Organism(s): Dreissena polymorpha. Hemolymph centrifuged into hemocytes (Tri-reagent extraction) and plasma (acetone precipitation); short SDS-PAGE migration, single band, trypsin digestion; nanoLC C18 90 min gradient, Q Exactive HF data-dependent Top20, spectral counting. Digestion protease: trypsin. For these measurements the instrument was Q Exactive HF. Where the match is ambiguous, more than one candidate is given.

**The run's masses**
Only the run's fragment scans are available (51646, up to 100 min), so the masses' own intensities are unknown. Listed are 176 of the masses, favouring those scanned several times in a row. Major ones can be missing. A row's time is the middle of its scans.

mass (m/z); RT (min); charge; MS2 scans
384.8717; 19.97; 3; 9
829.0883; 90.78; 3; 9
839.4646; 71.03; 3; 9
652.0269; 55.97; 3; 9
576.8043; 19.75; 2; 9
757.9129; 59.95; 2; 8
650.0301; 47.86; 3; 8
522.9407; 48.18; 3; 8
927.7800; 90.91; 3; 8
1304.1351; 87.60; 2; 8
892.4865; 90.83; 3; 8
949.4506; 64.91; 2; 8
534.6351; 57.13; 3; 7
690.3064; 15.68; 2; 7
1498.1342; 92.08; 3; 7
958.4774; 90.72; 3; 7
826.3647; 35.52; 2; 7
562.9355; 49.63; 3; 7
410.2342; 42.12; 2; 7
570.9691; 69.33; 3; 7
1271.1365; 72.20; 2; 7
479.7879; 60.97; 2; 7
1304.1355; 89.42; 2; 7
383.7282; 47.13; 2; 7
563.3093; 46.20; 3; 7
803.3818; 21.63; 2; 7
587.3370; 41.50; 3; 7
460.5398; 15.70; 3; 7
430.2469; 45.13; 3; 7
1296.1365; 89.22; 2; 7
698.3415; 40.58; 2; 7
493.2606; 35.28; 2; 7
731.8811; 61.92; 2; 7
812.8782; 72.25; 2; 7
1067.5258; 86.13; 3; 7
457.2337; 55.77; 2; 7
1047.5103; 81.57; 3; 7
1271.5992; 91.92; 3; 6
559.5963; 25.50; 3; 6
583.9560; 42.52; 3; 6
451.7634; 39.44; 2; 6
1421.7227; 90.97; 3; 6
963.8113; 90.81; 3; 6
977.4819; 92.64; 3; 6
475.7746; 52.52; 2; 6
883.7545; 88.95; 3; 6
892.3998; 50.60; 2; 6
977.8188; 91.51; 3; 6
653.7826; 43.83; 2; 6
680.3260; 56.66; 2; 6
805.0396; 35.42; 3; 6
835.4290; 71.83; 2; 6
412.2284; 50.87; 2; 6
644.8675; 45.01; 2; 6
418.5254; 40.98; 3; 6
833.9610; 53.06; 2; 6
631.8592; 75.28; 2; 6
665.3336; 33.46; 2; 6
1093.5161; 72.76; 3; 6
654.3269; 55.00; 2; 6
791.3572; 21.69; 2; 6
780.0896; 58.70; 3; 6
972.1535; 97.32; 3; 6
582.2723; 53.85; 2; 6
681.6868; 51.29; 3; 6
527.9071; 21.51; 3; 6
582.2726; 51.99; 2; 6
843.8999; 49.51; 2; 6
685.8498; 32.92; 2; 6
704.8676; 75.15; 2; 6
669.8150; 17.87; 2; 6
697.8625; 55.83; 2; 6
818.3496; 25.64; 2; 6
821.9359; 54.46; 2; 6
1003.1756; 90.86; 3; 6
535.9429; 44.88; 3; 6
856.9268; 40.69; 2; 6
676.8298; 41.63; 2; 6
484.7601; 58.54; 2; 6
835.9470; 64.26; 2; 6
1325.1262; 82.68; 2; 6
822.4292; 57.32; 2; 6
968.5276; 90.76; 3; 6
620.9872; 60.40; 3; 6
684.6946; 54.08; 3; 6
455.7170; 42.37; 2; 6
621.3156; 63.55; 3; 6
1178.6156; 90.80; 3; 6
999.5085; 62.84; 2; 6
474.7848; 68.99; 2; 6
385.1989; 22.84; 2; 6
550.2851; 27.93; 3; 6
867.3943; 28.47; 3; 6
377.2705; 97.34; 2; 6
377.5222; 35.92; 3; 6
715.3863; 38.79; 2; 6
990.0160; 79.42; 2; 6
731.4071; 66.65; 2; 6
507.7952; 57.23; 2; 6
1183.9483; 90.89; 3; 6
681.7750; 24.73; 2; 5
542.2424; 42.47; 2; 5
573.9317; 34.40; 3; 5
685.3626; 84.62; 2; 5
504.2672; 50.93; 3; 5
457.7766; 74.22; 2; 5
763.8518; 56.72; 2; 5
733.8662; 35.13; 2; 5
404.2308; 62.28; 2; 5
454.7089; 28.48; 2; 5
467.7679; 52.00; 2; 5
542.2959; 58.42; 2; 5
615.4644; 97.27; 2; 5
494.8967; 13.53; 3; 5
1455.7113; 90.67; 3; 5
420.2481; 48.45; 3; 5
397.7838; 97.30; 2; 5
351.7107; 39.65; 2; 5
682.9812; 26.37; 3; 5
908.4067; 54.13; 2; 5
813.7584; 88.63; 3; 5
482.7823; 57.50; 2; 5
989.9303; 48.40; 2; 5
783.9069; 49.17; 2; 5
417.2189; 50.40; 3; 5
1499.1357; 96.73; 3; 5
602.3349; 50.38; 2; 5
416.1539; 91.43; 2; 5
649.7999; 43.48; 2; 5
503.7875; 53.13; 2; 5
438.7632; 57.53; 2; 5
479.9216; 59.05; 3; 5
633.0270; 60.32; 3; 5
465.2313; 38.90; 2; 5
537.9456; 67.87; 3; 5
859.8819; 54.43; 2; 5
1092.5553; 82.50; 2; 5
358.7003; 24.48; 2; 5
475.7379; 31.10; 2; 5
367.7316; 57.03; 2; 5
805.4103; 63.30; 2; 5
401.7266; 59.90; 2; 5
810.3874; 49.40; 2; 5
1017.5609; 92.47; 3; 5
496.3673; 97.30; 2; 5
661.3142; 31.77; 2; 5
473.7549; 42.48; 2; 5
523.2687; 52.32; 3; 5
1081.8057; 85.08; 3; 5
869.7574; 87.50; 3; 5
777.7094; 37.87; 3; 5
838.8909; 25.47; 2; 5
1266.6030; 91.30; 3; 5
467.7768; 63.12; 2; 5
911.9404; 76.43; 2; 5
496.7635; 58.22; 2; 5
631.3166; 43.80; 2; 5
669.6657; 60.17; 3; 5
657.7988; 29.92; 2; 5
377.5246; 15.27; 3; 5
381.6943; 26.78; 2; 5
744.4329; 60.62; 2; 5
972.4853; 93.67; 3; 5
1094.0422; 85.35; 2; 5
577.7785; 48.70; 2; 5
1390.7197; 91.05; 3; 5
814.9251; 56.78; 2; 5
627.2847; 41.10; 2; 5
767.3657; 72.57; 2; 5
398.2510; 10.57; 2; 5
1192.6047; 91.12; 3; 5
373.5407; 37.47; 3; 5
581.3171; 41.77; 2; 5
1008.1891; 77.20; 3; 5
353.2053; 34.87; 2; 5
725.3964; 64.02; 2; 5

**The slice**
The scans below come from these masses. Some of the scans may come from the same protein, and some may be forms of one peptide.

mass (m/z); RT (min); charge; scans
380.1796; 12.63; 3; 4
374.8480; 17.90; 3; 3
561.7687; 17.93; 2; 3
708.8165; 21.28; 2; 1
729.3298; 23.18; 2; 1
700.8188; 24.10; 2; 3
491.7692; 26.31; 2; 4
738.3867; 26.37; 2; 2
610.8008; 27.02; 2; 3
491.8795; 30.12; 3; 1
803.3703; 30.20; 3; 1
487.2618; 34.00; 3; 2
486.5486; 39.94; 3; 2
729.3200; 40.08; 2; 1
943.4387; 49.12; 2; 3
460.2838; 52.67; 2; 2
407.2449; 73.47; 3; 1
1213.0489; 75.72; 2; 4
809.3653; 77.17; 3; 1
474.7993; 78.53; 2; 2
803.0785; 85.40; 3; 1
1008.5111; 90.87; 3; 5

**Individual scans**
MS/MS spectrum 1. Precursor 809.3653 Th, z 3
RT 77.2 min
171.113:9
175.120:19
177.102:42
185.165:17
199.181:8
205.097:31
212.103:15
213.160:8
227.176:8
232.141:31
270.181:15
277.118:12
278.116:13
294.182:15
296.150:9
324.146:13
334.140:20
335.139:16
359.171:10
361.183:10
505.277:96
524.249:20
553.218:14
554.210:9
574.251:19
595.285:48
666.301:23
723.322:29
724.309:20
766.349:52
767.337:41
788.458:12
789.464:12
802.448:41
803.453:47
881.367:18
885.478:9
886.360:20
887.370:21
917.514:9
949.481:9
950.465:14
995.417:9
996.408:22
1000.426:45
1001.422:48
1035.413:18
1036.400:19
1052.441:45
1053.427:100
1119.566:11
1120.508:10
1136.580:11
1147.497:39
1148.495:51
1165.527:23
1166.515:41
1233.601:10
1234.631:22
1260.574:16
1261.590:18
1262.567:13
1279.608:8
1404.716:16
Best hit: HWNDIGYNFLIGN(+0.98)DGNAYEGR - likely; alternatively HWNDIGYNFLIGNDGN(+0.98)AYEGR - unlikely
Too few site-determining ions to place the modification firmly.
From: Peptidoglycan-recognition protein (DPMN_056893, A0A9D4CSJ6)
Identified fragments, assuming the first: 171.113 = internal IG | 175.120 = y1 | 199.181 = internal LI-28 | 227.176 = internal LI | 232.141 = y2 | 278.116 = internal YN | 296.150 = a2 | 324.146 = b2 | 361.183 = y3 | 524.249 = y4 | 553.218 = b4 | 574.251 = b9(2+) | 595.285 = y5 | 666.301 = b5 | 723.322 = b6 | 766.349 = y7 | 881.367 = y8 | 996.408 = y9 | 1000.426 = b8 | 1001.422 = b8 13C | 1035.413 = y10-18 | 1036.400 = y10-17 | 1053.427 = y10 | 1147.497 = b9 | 1148.495 = y11-18 | 1166.515 = y11 | 1260.574 = b10 | 1261.590 = y12-18 | 1262.567 = y12-17 | 1279.608 = y12

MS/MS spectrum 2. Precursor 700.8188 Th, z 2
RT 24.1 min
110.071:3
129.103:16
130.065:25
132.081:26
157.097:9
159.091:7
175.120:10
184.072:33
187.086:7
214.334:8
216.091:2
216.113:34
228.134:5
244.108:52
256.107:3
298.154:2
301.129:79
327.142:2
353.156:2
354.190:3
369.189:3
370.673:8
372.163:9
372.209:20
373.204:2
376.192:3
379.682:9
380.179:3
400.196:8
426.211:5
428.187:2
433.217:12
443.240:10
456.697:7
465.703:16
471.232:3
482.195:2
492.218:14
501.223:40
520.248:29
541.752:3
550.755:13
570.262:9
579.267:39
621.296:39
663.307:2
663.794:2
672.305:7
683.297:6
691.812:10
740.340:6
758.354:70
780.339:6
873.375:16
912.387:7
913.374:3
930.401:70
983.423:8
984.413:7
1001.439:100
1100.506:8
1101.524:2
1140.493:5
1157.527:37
Best hit: GWGVAGDHTSGGGSR - confident
From: Peptidoglycan-recognition protein (DPMN_056893, A0A9D4CSJ6)
Identified fragments: 110.071 = H immonium | 129.103 = internal GV-28 | 157.097 = internal GV | 159.091 = W immonium | 175.120 = y1 | 216.113 = a2 | 228.134 = internal GVA | 244.108 = b2 | 301.129 = b3 | 370.673 = y8-18(2+) | 376.192 = y4 | 379.682 = y8(2+) | 400.196 = b4 | 428.187 = y9-18(2+) | 433.217 = y5 | 443.240 = a5 | 456.697 = y10-18(2+) | 465.703 = y10(2+) | 471.232 = b5 | 492.218 = y11-18(2+) | 501.223 = y11(2+) | 520.248 = y6 | 541.752 = y12-18(2+) | 550.755 = y12(2+) | 570.262 = y13-18(2+) | 579.267 = y13(2+) | 621.296 = y7 | 663.307 = y14-18(2+) | 663.794 = y14-17(2+) | 672.305 = y14(2+) | 691.812 = p-18(2+) | 740.340 = y8-18 | 758.354 = y8 | 780.339 = b8 | 873.375 = y9 | 912.387 = y10-18 | 913.374 = y10-17 | 930.401 = y10 | 983.423 = y11-18 | 984.413 = y11-17 | 1001.439 = y11 | 1100.506 = y12 | 1140.493 = y13-17 | 1157.527 = y13

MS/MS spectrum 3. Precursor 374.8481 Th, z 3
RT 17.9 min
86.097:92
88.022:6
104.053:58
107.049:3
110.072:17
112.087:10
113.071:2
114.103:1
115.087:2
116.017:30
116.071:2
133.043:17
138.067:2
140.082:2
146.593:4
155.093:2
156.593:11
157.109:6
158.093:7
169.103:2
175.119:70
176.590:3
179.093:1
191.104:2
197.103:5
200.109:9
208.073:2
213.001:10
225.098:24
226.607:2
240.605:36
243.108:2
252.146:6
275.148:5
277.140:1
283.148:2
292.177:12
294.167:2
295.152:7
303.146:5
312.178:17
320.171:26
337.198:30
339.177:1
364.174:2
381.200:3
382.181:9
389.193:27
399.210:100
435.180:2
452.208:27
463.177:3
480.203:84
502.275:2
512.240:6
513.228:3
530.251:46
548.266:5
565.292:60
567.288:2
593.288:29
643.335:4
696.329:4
Best hit: RYC(+57.02)LMSHR - confident
From: Peptidoglycan-recognition protein (DPMN_056893, A0A9D4CSJ6)
Identified fragments: 86.097 = L/I immonium | 104.053 = M immonium | 110.072 = H immonium | 112.087 = R-17 immonium | 133.043 = C(cam) immonium | 156.593 = y2(2+) | 157.109 = y1-18 | 158.093 = y1-17 | 175.119 = y1 | 191.104 = y3-18(2+) | 197.103 = internal SH-28 | 200.109 = y3(2+) | 225.098 = internal SH | 240.605 = b3(2+) | 292.177 = a2 | 294.167 = y2-18 | 295.152 = y2-17 | 303.146 = b2-17 | 312.178 = y2 | 320.171 = b2 | 381.200 = y3-18 | 382.181 = y3-17 | 399.210 = y3 | 452.208 = a3 | 463.177 = b3-17 | 480.203 = b3 | 512.240 = y4-18 | 513.228 = y4-17 | 530.251 = y4 | 565.292 = a4 | 593.288 = b4 | 643.335 = y5

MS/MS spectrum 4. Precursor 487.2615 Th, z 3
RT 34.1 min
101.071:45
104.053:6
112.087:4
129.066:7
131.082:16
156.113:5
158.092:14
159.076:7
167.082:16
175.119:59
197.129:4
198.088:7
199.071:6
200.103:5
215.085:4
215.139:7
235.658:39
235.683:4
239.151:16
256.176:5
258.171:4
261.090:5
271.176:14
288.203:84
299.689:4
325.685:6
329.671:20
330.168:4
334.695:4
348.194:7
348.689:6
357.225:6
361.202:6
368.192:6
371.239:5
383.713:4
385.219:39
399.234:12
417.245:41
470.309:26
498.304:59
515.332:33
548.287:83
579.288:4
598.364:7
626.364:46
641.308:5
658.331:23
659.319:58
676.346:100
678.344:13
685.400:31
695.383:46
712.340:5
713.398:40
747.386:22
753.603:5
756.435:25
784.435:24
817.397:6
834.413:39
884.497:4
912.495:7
Best hit: VREIQSAQMEIR - confident
From: Peptidoglycan-recognition protein (DPMN_056893, A0A9D4CSJ6)
Identified fragments: 101.071 = Q immonium | 104.053 = M immonium | 112.087 = R-17 immonium | 131.082 = internal SA-28 | 158.092 = y1-17 | 159.076 = internal SA | 175.119 = y1 | 200.103 = internal AQ | 239.151 = b2-17 | 256.176 = b2 | 261.090 = internal ME | 271.176 = y2-17 | 288.203 = y2 | 329.671 = y5-18(2+) | 330.168 = y5-17(2+) | 348.194 = b6-18(2+) | 348.689 = b6-17(2+) | 357.225 = a3 | 368.192 = b3-17 | 383.713 = b7-18(2+) | 385.219 = b3 | 399.234 = y3-18 | 417.245 = y3 | 470.309 = a4 | 498.304 = b4 | 548.287 = y4 | 598.364 = a5 | 626.364 = b5 | 658.331 = y5-18 | 659.319 = y5-17 | 676.346 = y5 | 685.400 = a6 | 695.383 = b6-18 | 713.398 = b6 | 747.386 = y6 | 756.435 = a7 | 784.435 = b7 | 817.397 = y7-17 | 834.413 = y7 | 884.497 = a8 | 912.495 = b8

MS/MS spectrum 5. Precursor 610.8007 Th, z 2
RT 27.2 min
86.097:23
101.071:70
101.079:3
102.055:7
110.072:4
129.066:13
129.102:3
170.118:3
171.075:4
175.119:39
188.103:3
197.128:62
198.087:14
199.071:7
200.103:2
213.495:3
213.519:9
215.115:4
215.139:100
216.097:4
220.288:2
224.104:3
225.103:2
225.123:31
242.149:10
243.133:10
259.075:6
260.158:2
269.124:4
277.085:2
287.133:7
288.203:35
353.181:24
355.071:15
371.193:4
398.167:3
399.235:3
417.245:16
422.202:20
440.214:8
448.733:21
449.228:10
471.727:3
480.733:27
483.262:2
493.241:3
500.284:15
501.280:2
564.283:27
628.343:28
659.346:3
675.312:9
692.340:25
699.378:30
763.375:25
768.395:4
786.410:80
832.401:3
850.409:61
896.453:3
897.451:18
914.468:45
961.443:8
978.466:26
Against scan 4, this peptide measures about 239.18 Da lighter. Recurring here: that scan's y1, y2 and y3.
Best hit: EIQSAQM(+15.99)EIR - confident
From: Peptidoglycan-recognition protein (DPMN_056893, A0A9D4CSJ6)
Identified fragments: 86.097 = L/I immonium | 101.071 = Q immonium | 102.055 = a1 | 175.119 = y1 | 188.103 = internal QS-28 | 198.087 = internal QS-18 | 200.103 = internal AQ | 215.139 = a2 | 216.097 = internal QS | 225.123 = b2-18 | 242.149 = internal IQ | 243.133 = b2 | 259.075 = internal M(+15.99)E-18 | 269.124 = internal QSA-18 | 277.085 = internal M(+15.99)E | 287.133 = internal QSA | 288.203 = y2 | 353.181 = b3-18 | 371.193 = b3 | 399.235 = y3-18 | 417.245 = y3 | 440.214 = b4-18 | 480.733 = y8-18(2+) | 500.284 = y4-64 | 564.283 = y4 | 628.343 = y5-64 | 675.312 = y5-17 | 692.340 = y5 | 699.378 = y6-64 | 763.375 = y6 | 786.410 = y7-64 | 832.401 = y7-18 | 850.409 = y7 | 914.468 = y8-64 | 961.443 = y8-17 | 978.466 = y8

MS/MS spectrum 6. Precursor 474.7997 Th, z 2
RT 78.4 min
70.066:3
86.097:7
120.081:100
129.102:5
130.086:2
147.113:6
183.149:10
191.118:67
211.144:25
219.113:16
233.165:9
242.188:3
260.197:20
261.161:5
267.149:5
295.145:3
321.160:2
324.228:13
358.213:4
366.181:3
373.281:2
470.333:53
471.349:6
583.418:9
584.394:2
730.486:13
Best hit: AFFIPIIK - confident
From: Glucosylceramidase (DPMN_085471, A0A9D4BLY6)
Identified fragments: 70.066 = P immonium | 86.097 = L/I immonium | 120.081 = F immonium | 129.102 = y1-18 | 130.086 = y1-17 | 147.113 = y1 | 183.149 = internal IP-28 | 191.118 = a2 | 211.144 = internal IP | 219.113 = b2 | 233.165 = internal FI-28 | 242.188 = y2-18 | 260.197 = y2 | 261.161 = internal FI | 267.149 = internal FF-28 | 295.145 = internal FF | 324.228 = internal IPI | 358.213 = internal FIP | 366.181 = b3 | 373.281 = y3 | 470.333 = y4 | 583.418 = y5 | 730.486 = y6

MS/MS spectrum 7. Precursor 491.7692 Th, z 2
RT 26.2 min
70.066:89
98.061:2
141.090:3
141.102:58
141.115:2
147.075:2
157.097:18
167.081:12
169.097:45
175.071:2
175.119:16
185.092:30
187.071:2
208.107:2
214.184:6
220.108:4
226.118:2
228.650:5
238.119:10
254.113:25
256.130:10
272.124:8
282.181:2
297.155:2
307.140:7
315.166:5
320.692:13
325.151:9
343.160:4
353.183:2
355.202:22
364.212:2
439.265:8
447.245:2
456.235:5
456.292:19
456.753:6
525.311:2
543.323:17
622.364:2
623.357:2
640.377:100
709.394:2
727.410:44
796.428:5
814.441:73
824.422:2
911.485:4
Best hit: APSSPSPALR - confident
From: Peptidoglycan-recognition protein (DPMN_056893, A0A9D4CSJ6)
Identified fragments: 70.066 = P immonium | 141.102 = a2 | 147.075 = internal SS-28 | 157.097 = internal PS-28 | 167.081 = internal PS-18 | 169.097 = b2 | 175.071 = internal SS | 175.119 = y1 | 185.092 = internal PS | 238.119 = b3-18 | 254.113 = internal PSS-18 | 256.130 = b3 | 272.124 = internal PSS | 282.181 = internal PAL | 315.166 = a4 | 320.692 = y6(2+) | 325.151 = b4-18 | 343.160 = b4 | 353.183 = internal PSPA | 355.202 = y7-18(2+) | 364.212 = y7(2+) | 439.265 = y4-17 | 447.245 = y9-18(2+) | 456.292 = y4 | 525.311 = y5-18 | 543.323 = y5 | 622.364 = y6-18 | 623.357 = y6-17 | 640.377 = y6 | 709.394 = y7-18 | 727.410 = y7 | 796.428 = y8-18 | 814.441 = y8 | 911.485 = y9

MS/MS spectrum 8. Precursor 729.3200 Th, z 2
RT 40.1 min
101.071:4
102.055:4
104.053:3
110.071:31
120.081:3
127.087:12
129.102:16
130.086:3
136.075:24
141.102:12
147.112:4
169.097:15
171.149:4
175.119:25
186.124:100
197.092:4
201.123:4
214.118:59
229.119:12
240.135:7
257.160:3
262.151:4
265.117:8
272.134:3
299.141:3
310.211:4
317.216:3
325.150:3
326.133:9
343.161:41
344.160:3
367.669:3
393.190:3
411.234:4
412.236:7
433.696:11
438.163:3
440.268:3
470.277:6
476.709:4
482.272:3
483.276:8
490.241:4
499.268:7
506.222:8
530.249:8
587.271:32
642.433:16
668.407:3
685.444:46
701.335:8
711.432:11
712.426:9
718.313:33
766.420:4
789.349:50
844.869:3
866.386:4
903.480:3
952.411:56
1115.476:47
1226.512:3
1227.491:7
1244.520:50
Best hit: NVEYYAMGHMSR - confident
From: Glucosylceramidase (DPMN_085471, A0A9D4BLY6)
Identified fragments: 102.055 = E immonium | 104.053 = M immonium | 110.071 = H immonium | 136.075 = Y immonium | 175.119 = y1 | 186.124 = a2 | 197.092 = b2-17 | 201.123 = internal VE-28 | 214.118 = b2 | 229.119 = internal VE | 262.151 = y2 | 325.150 = b3-18 | 326.133 = b3-17 | 343.161 = b3 | 393.190 = y3 | 476.709 = y8(2+) | 506.222 = b4 | 530.249 = y4 | 587.271 = y5 | 718.313 = y6 | 789.349 = y7 | 952.411 = y8 | 1115.476 = y9 | 1226.512 = y10-18 | 1227.491 = y10-17 | 1244.520 = y10

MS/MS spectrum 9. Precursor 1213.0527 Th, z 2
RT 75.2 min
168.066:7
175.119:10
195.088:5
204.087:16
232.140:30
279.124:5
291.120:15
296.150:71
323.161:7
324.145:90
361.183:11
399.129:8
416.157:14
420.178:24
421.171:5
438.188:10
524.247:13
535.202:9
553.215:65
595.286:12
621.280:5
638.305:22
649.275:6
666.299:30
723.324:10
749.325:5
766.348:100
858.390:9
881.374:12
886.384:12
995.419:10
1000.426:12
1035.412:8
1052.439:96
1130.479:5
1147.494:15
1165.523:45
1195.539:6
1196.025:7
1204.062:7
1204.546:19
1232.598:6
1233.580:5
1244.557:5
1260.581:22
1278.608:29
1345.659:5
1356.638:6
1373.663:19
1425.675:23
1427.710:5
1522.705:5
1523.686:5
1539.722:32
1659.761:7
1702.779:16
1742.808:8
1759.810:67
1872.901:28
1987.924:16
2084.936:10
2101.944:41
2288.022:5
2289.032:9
Best hit: HWNDIGYNFLIGNDGNAYEGR - confident
From: Peptidoglycan-recognition protein (DPMN_056893, A0A9D4CSJ6)
Identified fragments: 175.119 = y1 | 232.140 = y2 | 296.150 = a2 | 324.145 = b2 | 361.183 = y3 | 416.157 = internal WND | 420.178 = b3-18 | 421.171 = internal AYEG | 438.188 = b3 | 524.247 = y4 | 535.202 = b4-18 | 553.215 = b4 | 595.286 = y5 | 638.305 = a5 | 649.275 = b5-17 | 666.299 = b5 | 723.324 = b6 | 749.325 = y7-17 | 766.348 = y7 | 858.390 = a7 | 881.374 = y8 | 886.384 = b7 | 995.419 = y9 | 1000.426 = b8 | 1035.412 = y10-17 | 1052.439 = y10 | 1130.479 = b9-17 | 1147.494 = b9 | 1165.523 = y11 | 1204.546 = p-17(2+) | 1260.581 = b10 | 1278.608 = y12 | 1356.638 = b11-17 | 1373.663 = b11 | 1425.675 = y13 | 1522.705 = y14-17 | 1539.722 = y14 | 1659.761 = b14 | 1702.779 = y15 | 1759.810 = y16 | 1872.901 = y17 | 1987.924 = y18 | 2084.936 = y19-17 | 2101.944 = y19 | 2288.022 = y20 | 2289.032 = y20 13C

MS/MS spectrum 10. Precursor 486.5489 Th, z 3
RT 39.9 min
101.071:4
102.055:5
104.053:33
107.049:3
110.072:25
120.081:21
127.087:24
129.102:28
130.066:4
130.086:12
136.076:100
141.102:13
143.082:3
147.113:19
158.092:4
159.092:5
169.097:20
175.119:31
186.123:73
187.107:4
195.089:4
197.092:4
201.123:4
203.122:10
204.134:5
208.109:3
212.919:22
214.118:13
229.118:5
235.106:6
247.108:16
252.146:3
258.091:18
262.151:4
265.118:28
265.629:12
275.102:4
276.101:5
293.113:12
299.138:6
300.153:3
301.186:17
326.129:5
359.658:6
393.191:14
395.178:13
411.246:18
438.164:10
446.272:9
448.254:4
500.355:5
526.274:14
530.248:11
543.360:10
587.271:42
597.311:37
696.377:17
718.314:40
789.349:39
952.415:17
Same neutral mass as scan 8, at another charge and at about the same time. Recurring here: scan 8's y1, y2, y3, y4, y5, y6, y7 and y8.
Best hit: NVEYYAMGHMSR - confident
From: Glucosylceramidase (DPMN_085471, A0A9D4BLY6)
Identified fragments: 102.055 = E immonium | 104.053 = M immonium | 110.072 = H immonium | 136.076 = Y immonium | 158.092 = y1-17 | 175.119 = y1 | 186.123 = a2 | 195.089 = internal GH | 197.092 = b2-17 | 201.123 = internal VE-28 | 214.118 = b2 | 229.118 = internal VE | 235.106 = internal YA | 262.151 = y2 | 265.118 = internal EY-28 | 265.629 = y4(2+) | 275.102 = internal EY-18 | 293.113 = internal EY | 326.129 = internal MGH | 359.658 = y6(2+) | 393.191 = y3 | 395.178 = y7(2+) | 530.248 = y4 | 587.271 = y5 | 718.314 = y6 | 789.349 = y7 | 952.415 = y8

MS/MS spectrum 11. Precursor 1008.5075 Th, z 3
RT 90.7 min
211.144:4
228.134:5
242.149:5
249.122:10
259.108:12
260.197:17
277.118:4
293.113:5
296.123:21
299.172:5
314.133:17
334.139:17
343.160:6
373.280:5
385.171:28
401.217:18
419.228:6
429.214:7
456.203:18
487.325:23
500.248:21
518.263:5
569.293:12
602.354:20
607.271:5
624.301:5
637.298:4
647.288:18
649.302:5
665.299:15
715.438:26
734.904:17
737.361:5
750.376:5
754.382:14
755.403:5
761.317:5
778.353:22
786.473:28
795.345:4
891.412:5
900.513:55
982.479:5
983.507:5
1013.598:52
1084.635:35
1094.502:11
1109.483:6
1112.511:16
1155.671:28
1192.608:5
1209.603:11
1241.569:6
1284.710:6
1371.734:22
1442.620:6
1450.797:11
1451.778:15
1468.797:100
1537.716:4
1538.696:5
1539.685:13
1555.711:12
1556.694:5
Best hit: EFGIAM(+15.99)IGNYESNLPSEAALNALDNILK - confident
From: Peptidoglycan-recognition protein (DPMN_056893, A0A9D4CSJ6)
Identified fragments: 211.144 = internal LP | 228.134 = internal NL | 242.149 = internal GIA | 249.122 = a2 | 259.108 = b2-18 | 260.197 = y2 | 277.118 = b2 | 293.113 = internal YE | 296.123 = internal PSE-18 | 299.172 = internal ALN | 314.133 = internal PSE | 334.139 = b3 | 343.160 = internal LDN | 373.280 = y3 | 385.171 = internal PSEA | 429.214 = b4-18 | 487.325 = y4 | 500.248 = b5-18 | 518.263 = b5 | 569.293 = internal PSEAAL | 602.354 = y5 | 637.298 = a6 | 647.288 = b6-18 | 665.299 = b6 | 715.438 = y6 | 734.904 = y14(2+) | 786.473 = y7 | 900.513 = y8 | 1013.598 = y9 | 1084.635 = y10 | 1094.502 = b10-18 | 1112.511 = b10 | 1155.671 = y11 | 1241.569 = b11 | 1284.710 = y12 | 1371.734 = y13 | 1442.620 = b13 | 1450.797 = y14-18 | 1451.778 = y14-17 | 1468.797 = y14 | 1537.716 = b14-18 | 1538.696 = b14-17 | 1555.711 = b14

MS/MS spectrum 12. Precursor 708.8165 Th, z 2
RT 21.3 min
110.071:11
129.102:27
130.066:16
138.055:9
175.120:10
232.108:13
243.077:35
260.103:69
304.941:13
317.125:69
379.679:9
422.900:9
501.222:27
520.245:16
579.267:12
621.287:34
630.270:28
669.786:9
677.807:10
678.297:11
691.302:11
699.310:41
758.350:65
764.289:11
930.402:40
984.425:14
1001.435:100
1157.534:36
Relative to scan 2, this peptide measures about 16.00 Da heavier. The peaks in common include scan 2's y7, y8, y8(2+), y10, y11, y11(2+), y13 and y13(2+). Moved by the same mass: scan 2's b2 to 260.103, b3 to 317.125.
Best hit: GW(+15.99)GVAGDHTSGGGSR - likely
From: Peptidoglycan-recognition protein (DPMN_056893, A0A9D4CSJ6), if the peptide is right
Identified fragments: 110.071 = H immonium | 175.120 = y1 | 232.108 = a2 | 260.103 = b2 | 317.125 = b3 | 379.679 = y8(2+) | 501.222 = y11(2+) | 520.245 = y6 | 579.267 = y13(2+) | 621.287 = y7 | 758.350 = y8 | 930.402 = y10 | 984.425 = b10 | 1001.435 = y11 | 1157.534 = y13

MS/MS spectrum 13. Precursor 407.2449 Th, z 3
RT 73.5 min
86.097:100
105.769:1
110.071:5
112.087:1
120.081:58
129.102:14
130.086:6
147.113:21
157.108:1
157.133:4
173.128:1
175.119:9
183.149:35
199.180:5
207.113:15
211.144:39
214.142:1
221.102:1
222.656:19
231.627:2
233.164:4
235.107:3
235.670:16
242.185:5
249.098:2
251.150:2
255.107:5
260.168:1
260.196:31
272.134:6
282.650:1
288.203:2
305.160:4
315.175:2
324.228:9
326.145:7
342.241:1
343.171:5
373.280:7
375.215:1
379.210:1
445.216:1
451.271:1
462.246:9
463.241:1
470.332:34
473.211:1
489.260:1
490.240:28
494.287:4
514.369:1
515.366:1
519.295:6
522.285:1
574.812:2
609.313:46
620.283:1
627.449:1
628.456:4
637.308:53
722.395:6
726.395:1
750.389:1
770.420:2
Relative to scan 6, this peptide measures about 271.13 Da heavier. Recurring here: that scan's y1, y2, y3 and y4. Shifted by that mass: scan 6's b2 to 490.240 (b4 here), b3 to 637.308 (b5 here).
Best hit: DRAFFIPIIK - confident
From: Glucosylceramidase (DPMN_085471, A0A9D4BLY6)
Identified fragments: 86.097 = L/I immonium | 112.087 = R-17 immonium | 120.081 = F immonium | 129.102 = y1-18 | 130.086 = y1-17 | 147.113 = y1 | 183.149 = internal IP-28 | 211.144 = internal IP | 235.670 = y4(2+) | 242.185 = y2-18 | 255.107 = b2-17 | 260.196 = y2 | 272.134 = b2 | 315.175 = a3 | 324.228 = internal IPI | 326.145 = b3-17 | 343.171 = b3 | 373.280 = y3 | 375.215 = internal RAF | 462.246 = a4 | 470.332 = y4 | 473.211 = b4-17 | 490.240 = b4 | 522.285 = internal RAFF | 609.313 = a5 | 620.283 = b5-17 | 637.308 = b5 | 722.395 = a6 | 750.389 = b6

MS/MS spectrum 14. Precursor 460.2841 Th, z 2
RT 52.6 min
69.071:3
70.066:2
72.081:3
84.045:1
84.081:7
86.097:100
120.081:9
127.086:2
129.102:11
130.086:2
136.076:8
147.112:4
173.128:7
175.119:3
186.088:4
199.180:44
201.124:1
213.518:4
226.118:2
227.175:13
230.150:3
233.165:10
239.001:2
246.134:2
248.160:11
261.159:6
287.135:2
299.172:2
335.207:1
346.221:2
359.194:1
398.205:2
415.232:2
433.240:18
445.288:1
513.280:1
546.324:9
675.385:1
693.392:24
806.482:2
Best hit: IIFIGQTK - likely; alternatively LIFIGQTK - unlikely
Leucine and isoleucine cannot be told apart here.
From: Glucosylceramidase (DPMN_085471, A0A9D4BLY6)
Identified fragments, assuming the first: 84.045 = Q-17 immonium | 84.081 = K-17 immonium | 86.097 = L/I immonium | 120.081 = F immonium | 129.102 = y1-18 | 130.086 = y1-17 | 147.112 = y1 | 186.088 = internal GQ | 199.180 = a2 | 227.175 = b2 | 230.150 = y2-18 | 233.165 = internal IF-28 | 248.160 = y2 | 261.159 = internal IF | 287.135 = internal GQT | 299.172 = internal IGQ | 359.194 = y3-17 | 415.232 = y4-18 | 433.240 = y4 | 546.324 = y5 | 675.385 = y6-18 | 693.392 = y6 | 806.482 = y7

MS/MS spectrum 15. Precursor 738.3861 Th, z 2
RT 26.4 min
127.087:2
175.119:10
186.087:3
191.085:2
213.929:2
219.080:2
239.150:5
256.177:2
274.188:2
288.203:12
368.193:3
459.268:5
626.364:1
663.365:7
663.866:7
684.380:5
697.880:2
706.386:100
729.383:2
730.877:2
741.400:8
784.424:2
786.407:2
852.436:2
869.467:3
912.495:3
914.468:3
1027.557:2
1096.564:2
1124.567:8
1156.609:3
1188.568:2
Relative to scan 4, this peptide measures about 15.99 Da heavier. The peaks in common include that scan's b2, b5, b7, b8, y1 and y2.
Best hit: VREIQSAQM(+15.99)EIR - confident
From: Peptidoglycan-recognition protein (DPMN_056893, A0A9D4CSJ6)
Identified fragments: 175.119 = y1 | 239.150 = b2-17 | 256.177 = b2 | 288.203 = y2 | 368.193 = b3-17 | 626.364 = b5 | 706.386 = p-64(2+) | 729.383 = p-18(2+) | 784.424 = b7 | 786.407 = y7-64 | 912.495 = b8 | 914.468 = y8-64 | 1027.557 = y9-64 | 1124.567 = b10-64 | 1188.568 = b10

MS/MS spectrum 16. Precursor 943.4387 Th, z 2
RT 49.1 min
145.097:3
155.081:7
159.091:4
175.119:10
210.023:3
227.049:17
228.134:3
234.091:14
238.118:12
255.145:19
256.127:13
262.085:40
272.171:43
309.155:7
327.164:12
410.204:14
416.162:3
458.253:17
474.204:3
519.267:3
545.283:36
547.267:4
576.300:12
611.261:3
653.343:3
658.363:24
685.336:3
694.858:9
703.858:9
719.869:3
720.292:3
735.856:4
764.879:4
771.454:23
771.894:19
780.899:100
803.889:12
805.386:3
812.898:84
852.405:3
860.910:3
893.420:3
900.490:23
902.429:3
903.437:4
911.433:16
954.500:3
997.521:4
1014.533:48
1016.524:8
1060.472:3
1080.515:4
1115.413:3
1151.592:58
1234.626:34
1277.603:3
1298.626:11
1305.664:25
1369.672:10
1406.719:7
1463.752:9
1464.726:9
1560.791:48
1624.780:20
Best hit: TC(+57.02)PGTAM(+15.99)HNEIISWPR - confident
From: Peptidoglycan-recognition protein (DPMN_056893, A0A9D4CSJ6)
Identified fragments: 155.081 = internal PG | 159.091 = W immonium | 175.119 = y1 | 234.091 = a2 | 238.118 = internal PGT-18 | 255.145 = y2-17 | 256.127 = internal PGT | 262.085 = b2 | 272.171 = y2 | 327.164 = internal PGTA | 416.162 = b4 | 458.253 = y3 | 474.204 = internal PGTAM(+15.99) | 545.283 = y4 | 576.300 = y9(2+) | 611.261 = internal PGTAM(+15.99)H | 658.363 = y5 | 685.336 = y11(2+) | 703.858 = y12-64(2+) | 735.856 = y12(2+) | 771.454 = y6 | 780.899 = y14-64(2+) | 803.889 = y14-18(2+) | 812.898 = y14(2+) | 900.490 = y7 | 911.433 = p-64(2+) | 997.521 = y8-17 | 1014.533 = y8 | 1115.413 = b10 | 1151.592 = y9 | 1234.626 = y10-64 | 1298.626 = y10 | 1305.664 = y11-64 | 1369.672 = y11 | 1406.719 = y12-64 | 1560.791 = y14-64 | 1624.780 = y14

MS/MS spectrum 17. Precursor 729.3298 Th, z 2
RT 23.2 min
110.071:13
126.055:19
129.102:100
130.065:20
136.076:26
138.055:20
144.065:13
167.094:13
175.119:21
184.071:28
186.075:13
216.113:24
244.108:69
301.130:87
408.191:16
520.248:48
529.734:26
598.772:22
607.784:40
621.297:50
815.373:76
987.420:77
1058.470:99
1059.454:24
Compared with scan 2, this peptide measures about 57.02 Da heavier. Shared peaks include that scan's b2, b3, y1, y6 and y7. Moved by the same mass, divided by the ion's charge: that scan's y8 to 815.373, y8(2+) to 408.191, y10 to 987.420, y11 to 1058.470, y11(2+) to 529.734.
Best hit: GWGVAGDH(+57.02)TSGGGSR - likely
From: Peptidoglycan-recognition protein (DPMN_056893, A0A9D4CSJ6), if the peptide is right
Identified fragments: 110.071 = H immonium | 175.119 = y1 | 216.113 = a2 | 244.108 = b2 | 301.130 = b3 | 408.191 = y8(2+) | 520.248 = y6 | 529.734 = y11(2+) | 598.772 = y13-18(2+) | 607.784 = y13(2+) | 621.297 = y7 | 815.373 = y8 | 987.420 = y10 | 1058.470 = y11

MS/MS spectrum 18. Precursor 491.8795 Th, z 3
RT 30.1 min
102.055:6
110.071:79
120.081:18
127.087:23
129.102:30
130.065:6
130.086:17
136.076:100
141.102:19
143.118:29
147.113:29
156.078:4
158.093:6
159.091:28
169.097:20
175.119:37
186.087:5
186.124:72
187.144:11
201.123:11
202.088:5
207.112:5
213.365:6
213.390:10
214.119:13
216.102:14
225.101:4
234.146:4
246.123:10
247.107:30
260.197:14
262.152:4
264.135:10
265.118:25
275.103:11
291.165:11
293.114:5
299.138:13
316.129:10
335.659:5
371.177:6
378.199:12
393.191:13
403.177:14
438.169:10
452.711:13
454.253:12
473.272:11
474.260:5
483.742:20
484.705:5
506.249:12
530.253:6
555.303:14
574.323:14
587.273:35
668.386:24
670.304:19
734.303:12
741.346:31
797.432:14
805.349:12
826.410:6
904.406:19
Compared with scan 8, the neutral mass is about 15.99 Da heavier. Shared peaks include scan 8's b2, y1, y2, y3, y4 and y5. Shifted by that mass, divided by the ion's charge: scan 8's y6 to 734.303, y7 to 805.349, y8(2+) to 484.705.
Best hit: NVEYYAM(+15.99)GHMSR - confident
From: Glucosylceramidase (DPMN_085471, A0A9D4BLY6)
Identified fragments: 102.055 = E immonium | 110.071 = H immonium | 136.076 = Y immonium | 158.093 = y1-17 | 175.119 = y1 | 186.124 = a2 | 214.119 = b2 | 262.152 = y2 | 371.177 = y7-64(2+) | 393.191 = y3 | 403.177 = y7(2+) | 452.711 = y8-64(2+) | 484.705 = y8(2+) | 530.253 = y4 | 587.273 = y5 | 734.303 = y6 | 741.346 = y7-64 | 805.349 = y7 | 904.406 = y8-64
Probably co-isolated: WELTHAAR [z=2] - 316.129 = b2 | 454.253 = y4 | 555.303 = y5 | 668.386 = y6 | 797.432 = y7

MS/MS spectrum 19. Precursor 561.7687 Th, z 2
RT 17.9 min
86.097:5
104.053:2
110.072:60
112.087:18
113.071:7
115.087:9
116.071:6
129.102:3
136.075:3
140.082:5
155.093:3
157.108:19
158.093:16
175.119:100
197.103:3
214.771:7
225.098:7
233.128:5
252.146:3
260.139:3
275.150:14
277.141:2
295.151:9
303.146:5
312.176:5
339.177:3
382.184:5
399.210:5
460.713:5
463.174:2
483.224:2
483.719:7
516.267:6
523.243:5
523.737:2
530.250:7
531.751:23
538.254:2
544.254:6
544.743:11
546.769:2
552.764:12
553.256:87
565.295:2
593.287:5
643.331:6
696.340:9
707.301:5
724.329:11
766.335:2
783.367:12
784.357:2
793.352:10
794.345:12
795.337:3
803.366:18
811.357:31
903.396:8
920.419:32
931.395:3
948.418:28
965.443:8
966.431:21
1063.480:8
The same neutral mass as scan 3, in a different charge state and at about the same time. Recurring here: that scan's b4, y1, y2, y3, y4 and y5.
Best hit: RYC(+57.02)LMSHR - confident
From: Peptidoglycan-recognition protein (DPMN_056893, A0A9D4CSJ6)
Identified fragments: 86.097 = L/I immonium | 104.053 = M immonium | 110.072 = H immonium | 112.087 = R-17 immonium | 136.075 = Y immonium | 157.108 = y1-18 | 158.093 = y1-17 | 175.119 = y1 | 197.103 = internal SH-28 | 225.098 = internal SH | 295.151 = y2-17 | 303.146 = b2-17 | 312.176 = y2 | 382.184 = y3-17 | 399.210 = y3 | 463.174 = b3-17 | 483.719 = y7(2+) | 530.250 = y4 | 552.764 = p-18(2+) | 553.256 = p-17(2+) | 565.295 = a4 | 593.287 = b4 | 643.331 = y5 | 707.301 = b5-17 | 724.329 = b5 | 783.367 = a6 | 793.352 = b6-18 | 803.366 = y6 | 811.357 = b6 | 920.419 = a7 | 931.395 = b7-17 | 948.418 = b7 | 966.431 = y7

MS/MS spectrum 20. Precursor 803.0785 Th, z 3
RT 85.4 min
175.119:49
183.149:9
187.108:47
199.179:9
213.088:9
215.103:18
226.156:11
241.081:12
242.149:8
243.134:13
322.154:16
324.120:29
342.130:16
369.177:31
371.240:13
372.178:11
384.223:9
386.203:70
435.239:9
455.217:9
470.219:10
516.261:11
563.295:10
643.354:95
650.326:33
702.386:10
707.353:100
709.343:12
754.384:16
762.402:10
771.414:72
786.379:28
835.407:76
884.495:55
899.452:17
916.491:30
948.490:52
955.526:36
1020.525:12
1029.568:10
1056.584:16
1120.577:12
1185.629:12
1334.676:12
Best hit: unknown

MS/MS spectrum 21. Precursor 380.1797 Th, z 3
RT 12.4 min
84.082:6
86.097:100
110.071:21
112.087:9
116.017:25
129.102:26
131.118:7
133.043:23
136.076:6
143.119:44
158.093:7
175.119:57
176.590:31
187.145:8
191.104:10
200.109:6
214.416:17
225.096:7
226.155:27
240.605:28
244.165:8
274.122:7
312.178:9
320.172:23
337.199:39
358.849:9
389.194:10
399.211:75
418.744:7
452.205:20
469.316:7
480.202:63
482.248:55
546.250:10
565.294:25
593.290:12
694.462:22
Relative to scan 19, the neutral mass is about 15.99 Da heavier. Recurring here: scan 19's b4, y1, y2 and y3. Shifted by that mass: that scan's y4 to 546.250.
Best hit: RYC(+57.02)LM(+15.99)SHR - confident
From: Peptidoglycan-recognition protein (DPMN_056893, A0A9D4CSJ6)
Identified fragments: 86.097 = L/I immonium | 110.071 = H immonium | 112.087 = R-17 immonium | 133.043 = C(cam) immonium | 136.076 = Y immonium | 158.093 = y1-17 | 175.119 = y1 | 191.104 = y3-18(2+) | 200.109 = y3(2+) | 240.605 = b3(2+) | 274.122 = internal C(+57.02)L | 312.178 = y2 | 320.172 = b2 | 358.849 = p-64(3+) | 399.211 = y3 | 452.205 = a3 | 480.202 = b3 | 482.248 = y4-64 | 546.250 = y4 | 565.294 = a4 | 593.290 = b4

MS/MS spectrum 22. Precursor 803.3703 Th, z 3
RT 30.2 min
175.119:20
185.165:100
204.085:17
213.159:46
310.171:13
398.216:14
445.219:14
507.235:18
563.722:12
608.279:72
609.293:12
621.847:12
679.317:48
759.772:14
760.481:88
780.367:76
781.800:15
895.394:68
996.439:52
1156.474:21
Best hit: VIFIHHTETSSC(+57.02)TDTATC(+71.04)SAR - possible
From: Peptidoglycan-recognition protein (DPMN_056893, A0A9D4CSJ6), if the peptide is right
Identified fragments: 175.119 = y1 | 185.165 = a2 | 213.159 = b2 | 398.216 = internal FIH | 507.235 = y4 | 608.279 = y5 | 679.317 = y6 | 780.367 = y7 | 895.394 = y8 | 996.439 = y9 | 1156.474 = y10

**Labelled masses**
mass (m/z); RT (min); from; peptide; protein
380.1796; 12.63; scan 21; RYC(+57.02)LM(+15.99)SHR; Peptidoglycan-recognition protein (A0A9D4CSJ6)
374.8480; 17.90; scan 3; RYC(+57.02)LMSHR; Peptidoglycan-recognition protein (A0A9D4CSJ6)
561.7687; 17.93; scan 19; RYC(+57.02)LMSHR; Peptidoglycan-recognition protein (A0A9D4CSJ6)
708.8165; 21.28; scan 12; GW(+15.99)GVAGDHTSGGGSR (uncertain); Peptidoglycan-recognition protein (A0A9D4CSJ6), if the peptide is right
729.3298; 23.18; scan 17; GWGVAGDH(+57.02)TSGGGSR (uncertain); Peptidoglycan-recognition protein (A0A9D4CSJ6), if the peptide is right
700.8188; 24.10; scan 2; GWGVAGDHTSGGGSR; Peptidoglycan-recognition protein (A0A9D4CSJ6)
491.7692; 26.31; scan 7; APSSPSPALR; Peptidoglycan-recognition protein (A0A9D4CSJ6)
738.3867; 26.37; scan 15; VREIQSAQM(+15.99)EIR; Peptidoglycan-recognition protein (A0A9D4CSJ6)
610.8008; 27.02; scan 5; EIQSAQM(+15.99)EIR; Peptidoglycan-recognition protein (A0A9D4CSJ6)
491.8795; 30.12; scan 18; NVEYYAM(+15.99)GHMSR; Glucosylceramidase (A0A9D4BLY6)
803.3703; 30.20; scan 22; VIFIHHTETSSC(+57.02)TDTATC(+71.04)SAR (only a guess); Peptidoglycan-recognition protein (A0A9D4CSJ6), if the peptide is right
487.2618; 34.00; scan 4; VREIQSAQMEIR; Peptidoglycan-recognition protein (A0A9D4CSJ6)
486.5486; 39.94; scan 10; NVEYYAMGHMSR; Glucosylceramidase (A0A9D4BLY6)
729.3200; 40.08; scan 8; NVEYYAMGHMSR; Glucosylceramidase (A0A9D4BLY6)
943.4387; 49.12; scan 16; TC(+57.02)PGTAM(+15.99)HNEIISWPR; Peptidoglycan-recognition protein (A0A9D4CSJ6)
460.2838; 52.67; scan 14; IIFIGQTK (I or L uncertain); Glucosylceramidase (A0A9D4BLY6)
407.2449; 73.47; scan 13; DRAFFIPIIK; Glucosylceramidase (A0A9D4BLY6)
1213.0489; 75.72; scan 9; HWNDIGYNFLIGNDGNAYEGR; Peptidoglycan-recognition protein (A0A9D4CSJ6)
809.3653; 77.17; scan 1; HWNDIGYNFLIGN(+0.98)DGNAYEGR (site uncertain); Peptidoglycan-recognition protein (A0A9D4CSJ6)
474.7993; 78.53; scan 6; AFFIPIIK; Glucosylceramidase (A0A9D4BLY6)
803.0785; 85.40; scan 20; not assigned; -
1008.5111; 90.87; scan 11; EFGIAM(+15.99)IGNYESNLPSEAALNALDNILK; Peptidoglycan-recognition protein (A0A9D4CSJ6)

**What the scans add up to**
- Scans 1, 2, 3, 4, 5, 7, 9, 11, 15, 16, 19 and 21: 8 peptides of Peptidoglycan-recognition protein (DPMN_056893, A0A9D4CSJ6). These scans cover residues 36-45, 71-146, 157-164 and 170-185 of its 190 residues. Scans 12, 17 and 22 may belong here too.
- Scans 6, 8, 10, 13, 14 and 18: 4 peptides of Glucosylceramidase (DPMN_085471, A0A9D4BLY6). These scans cover residues 150-159, 344-351 and 395-406 of its 430 residues.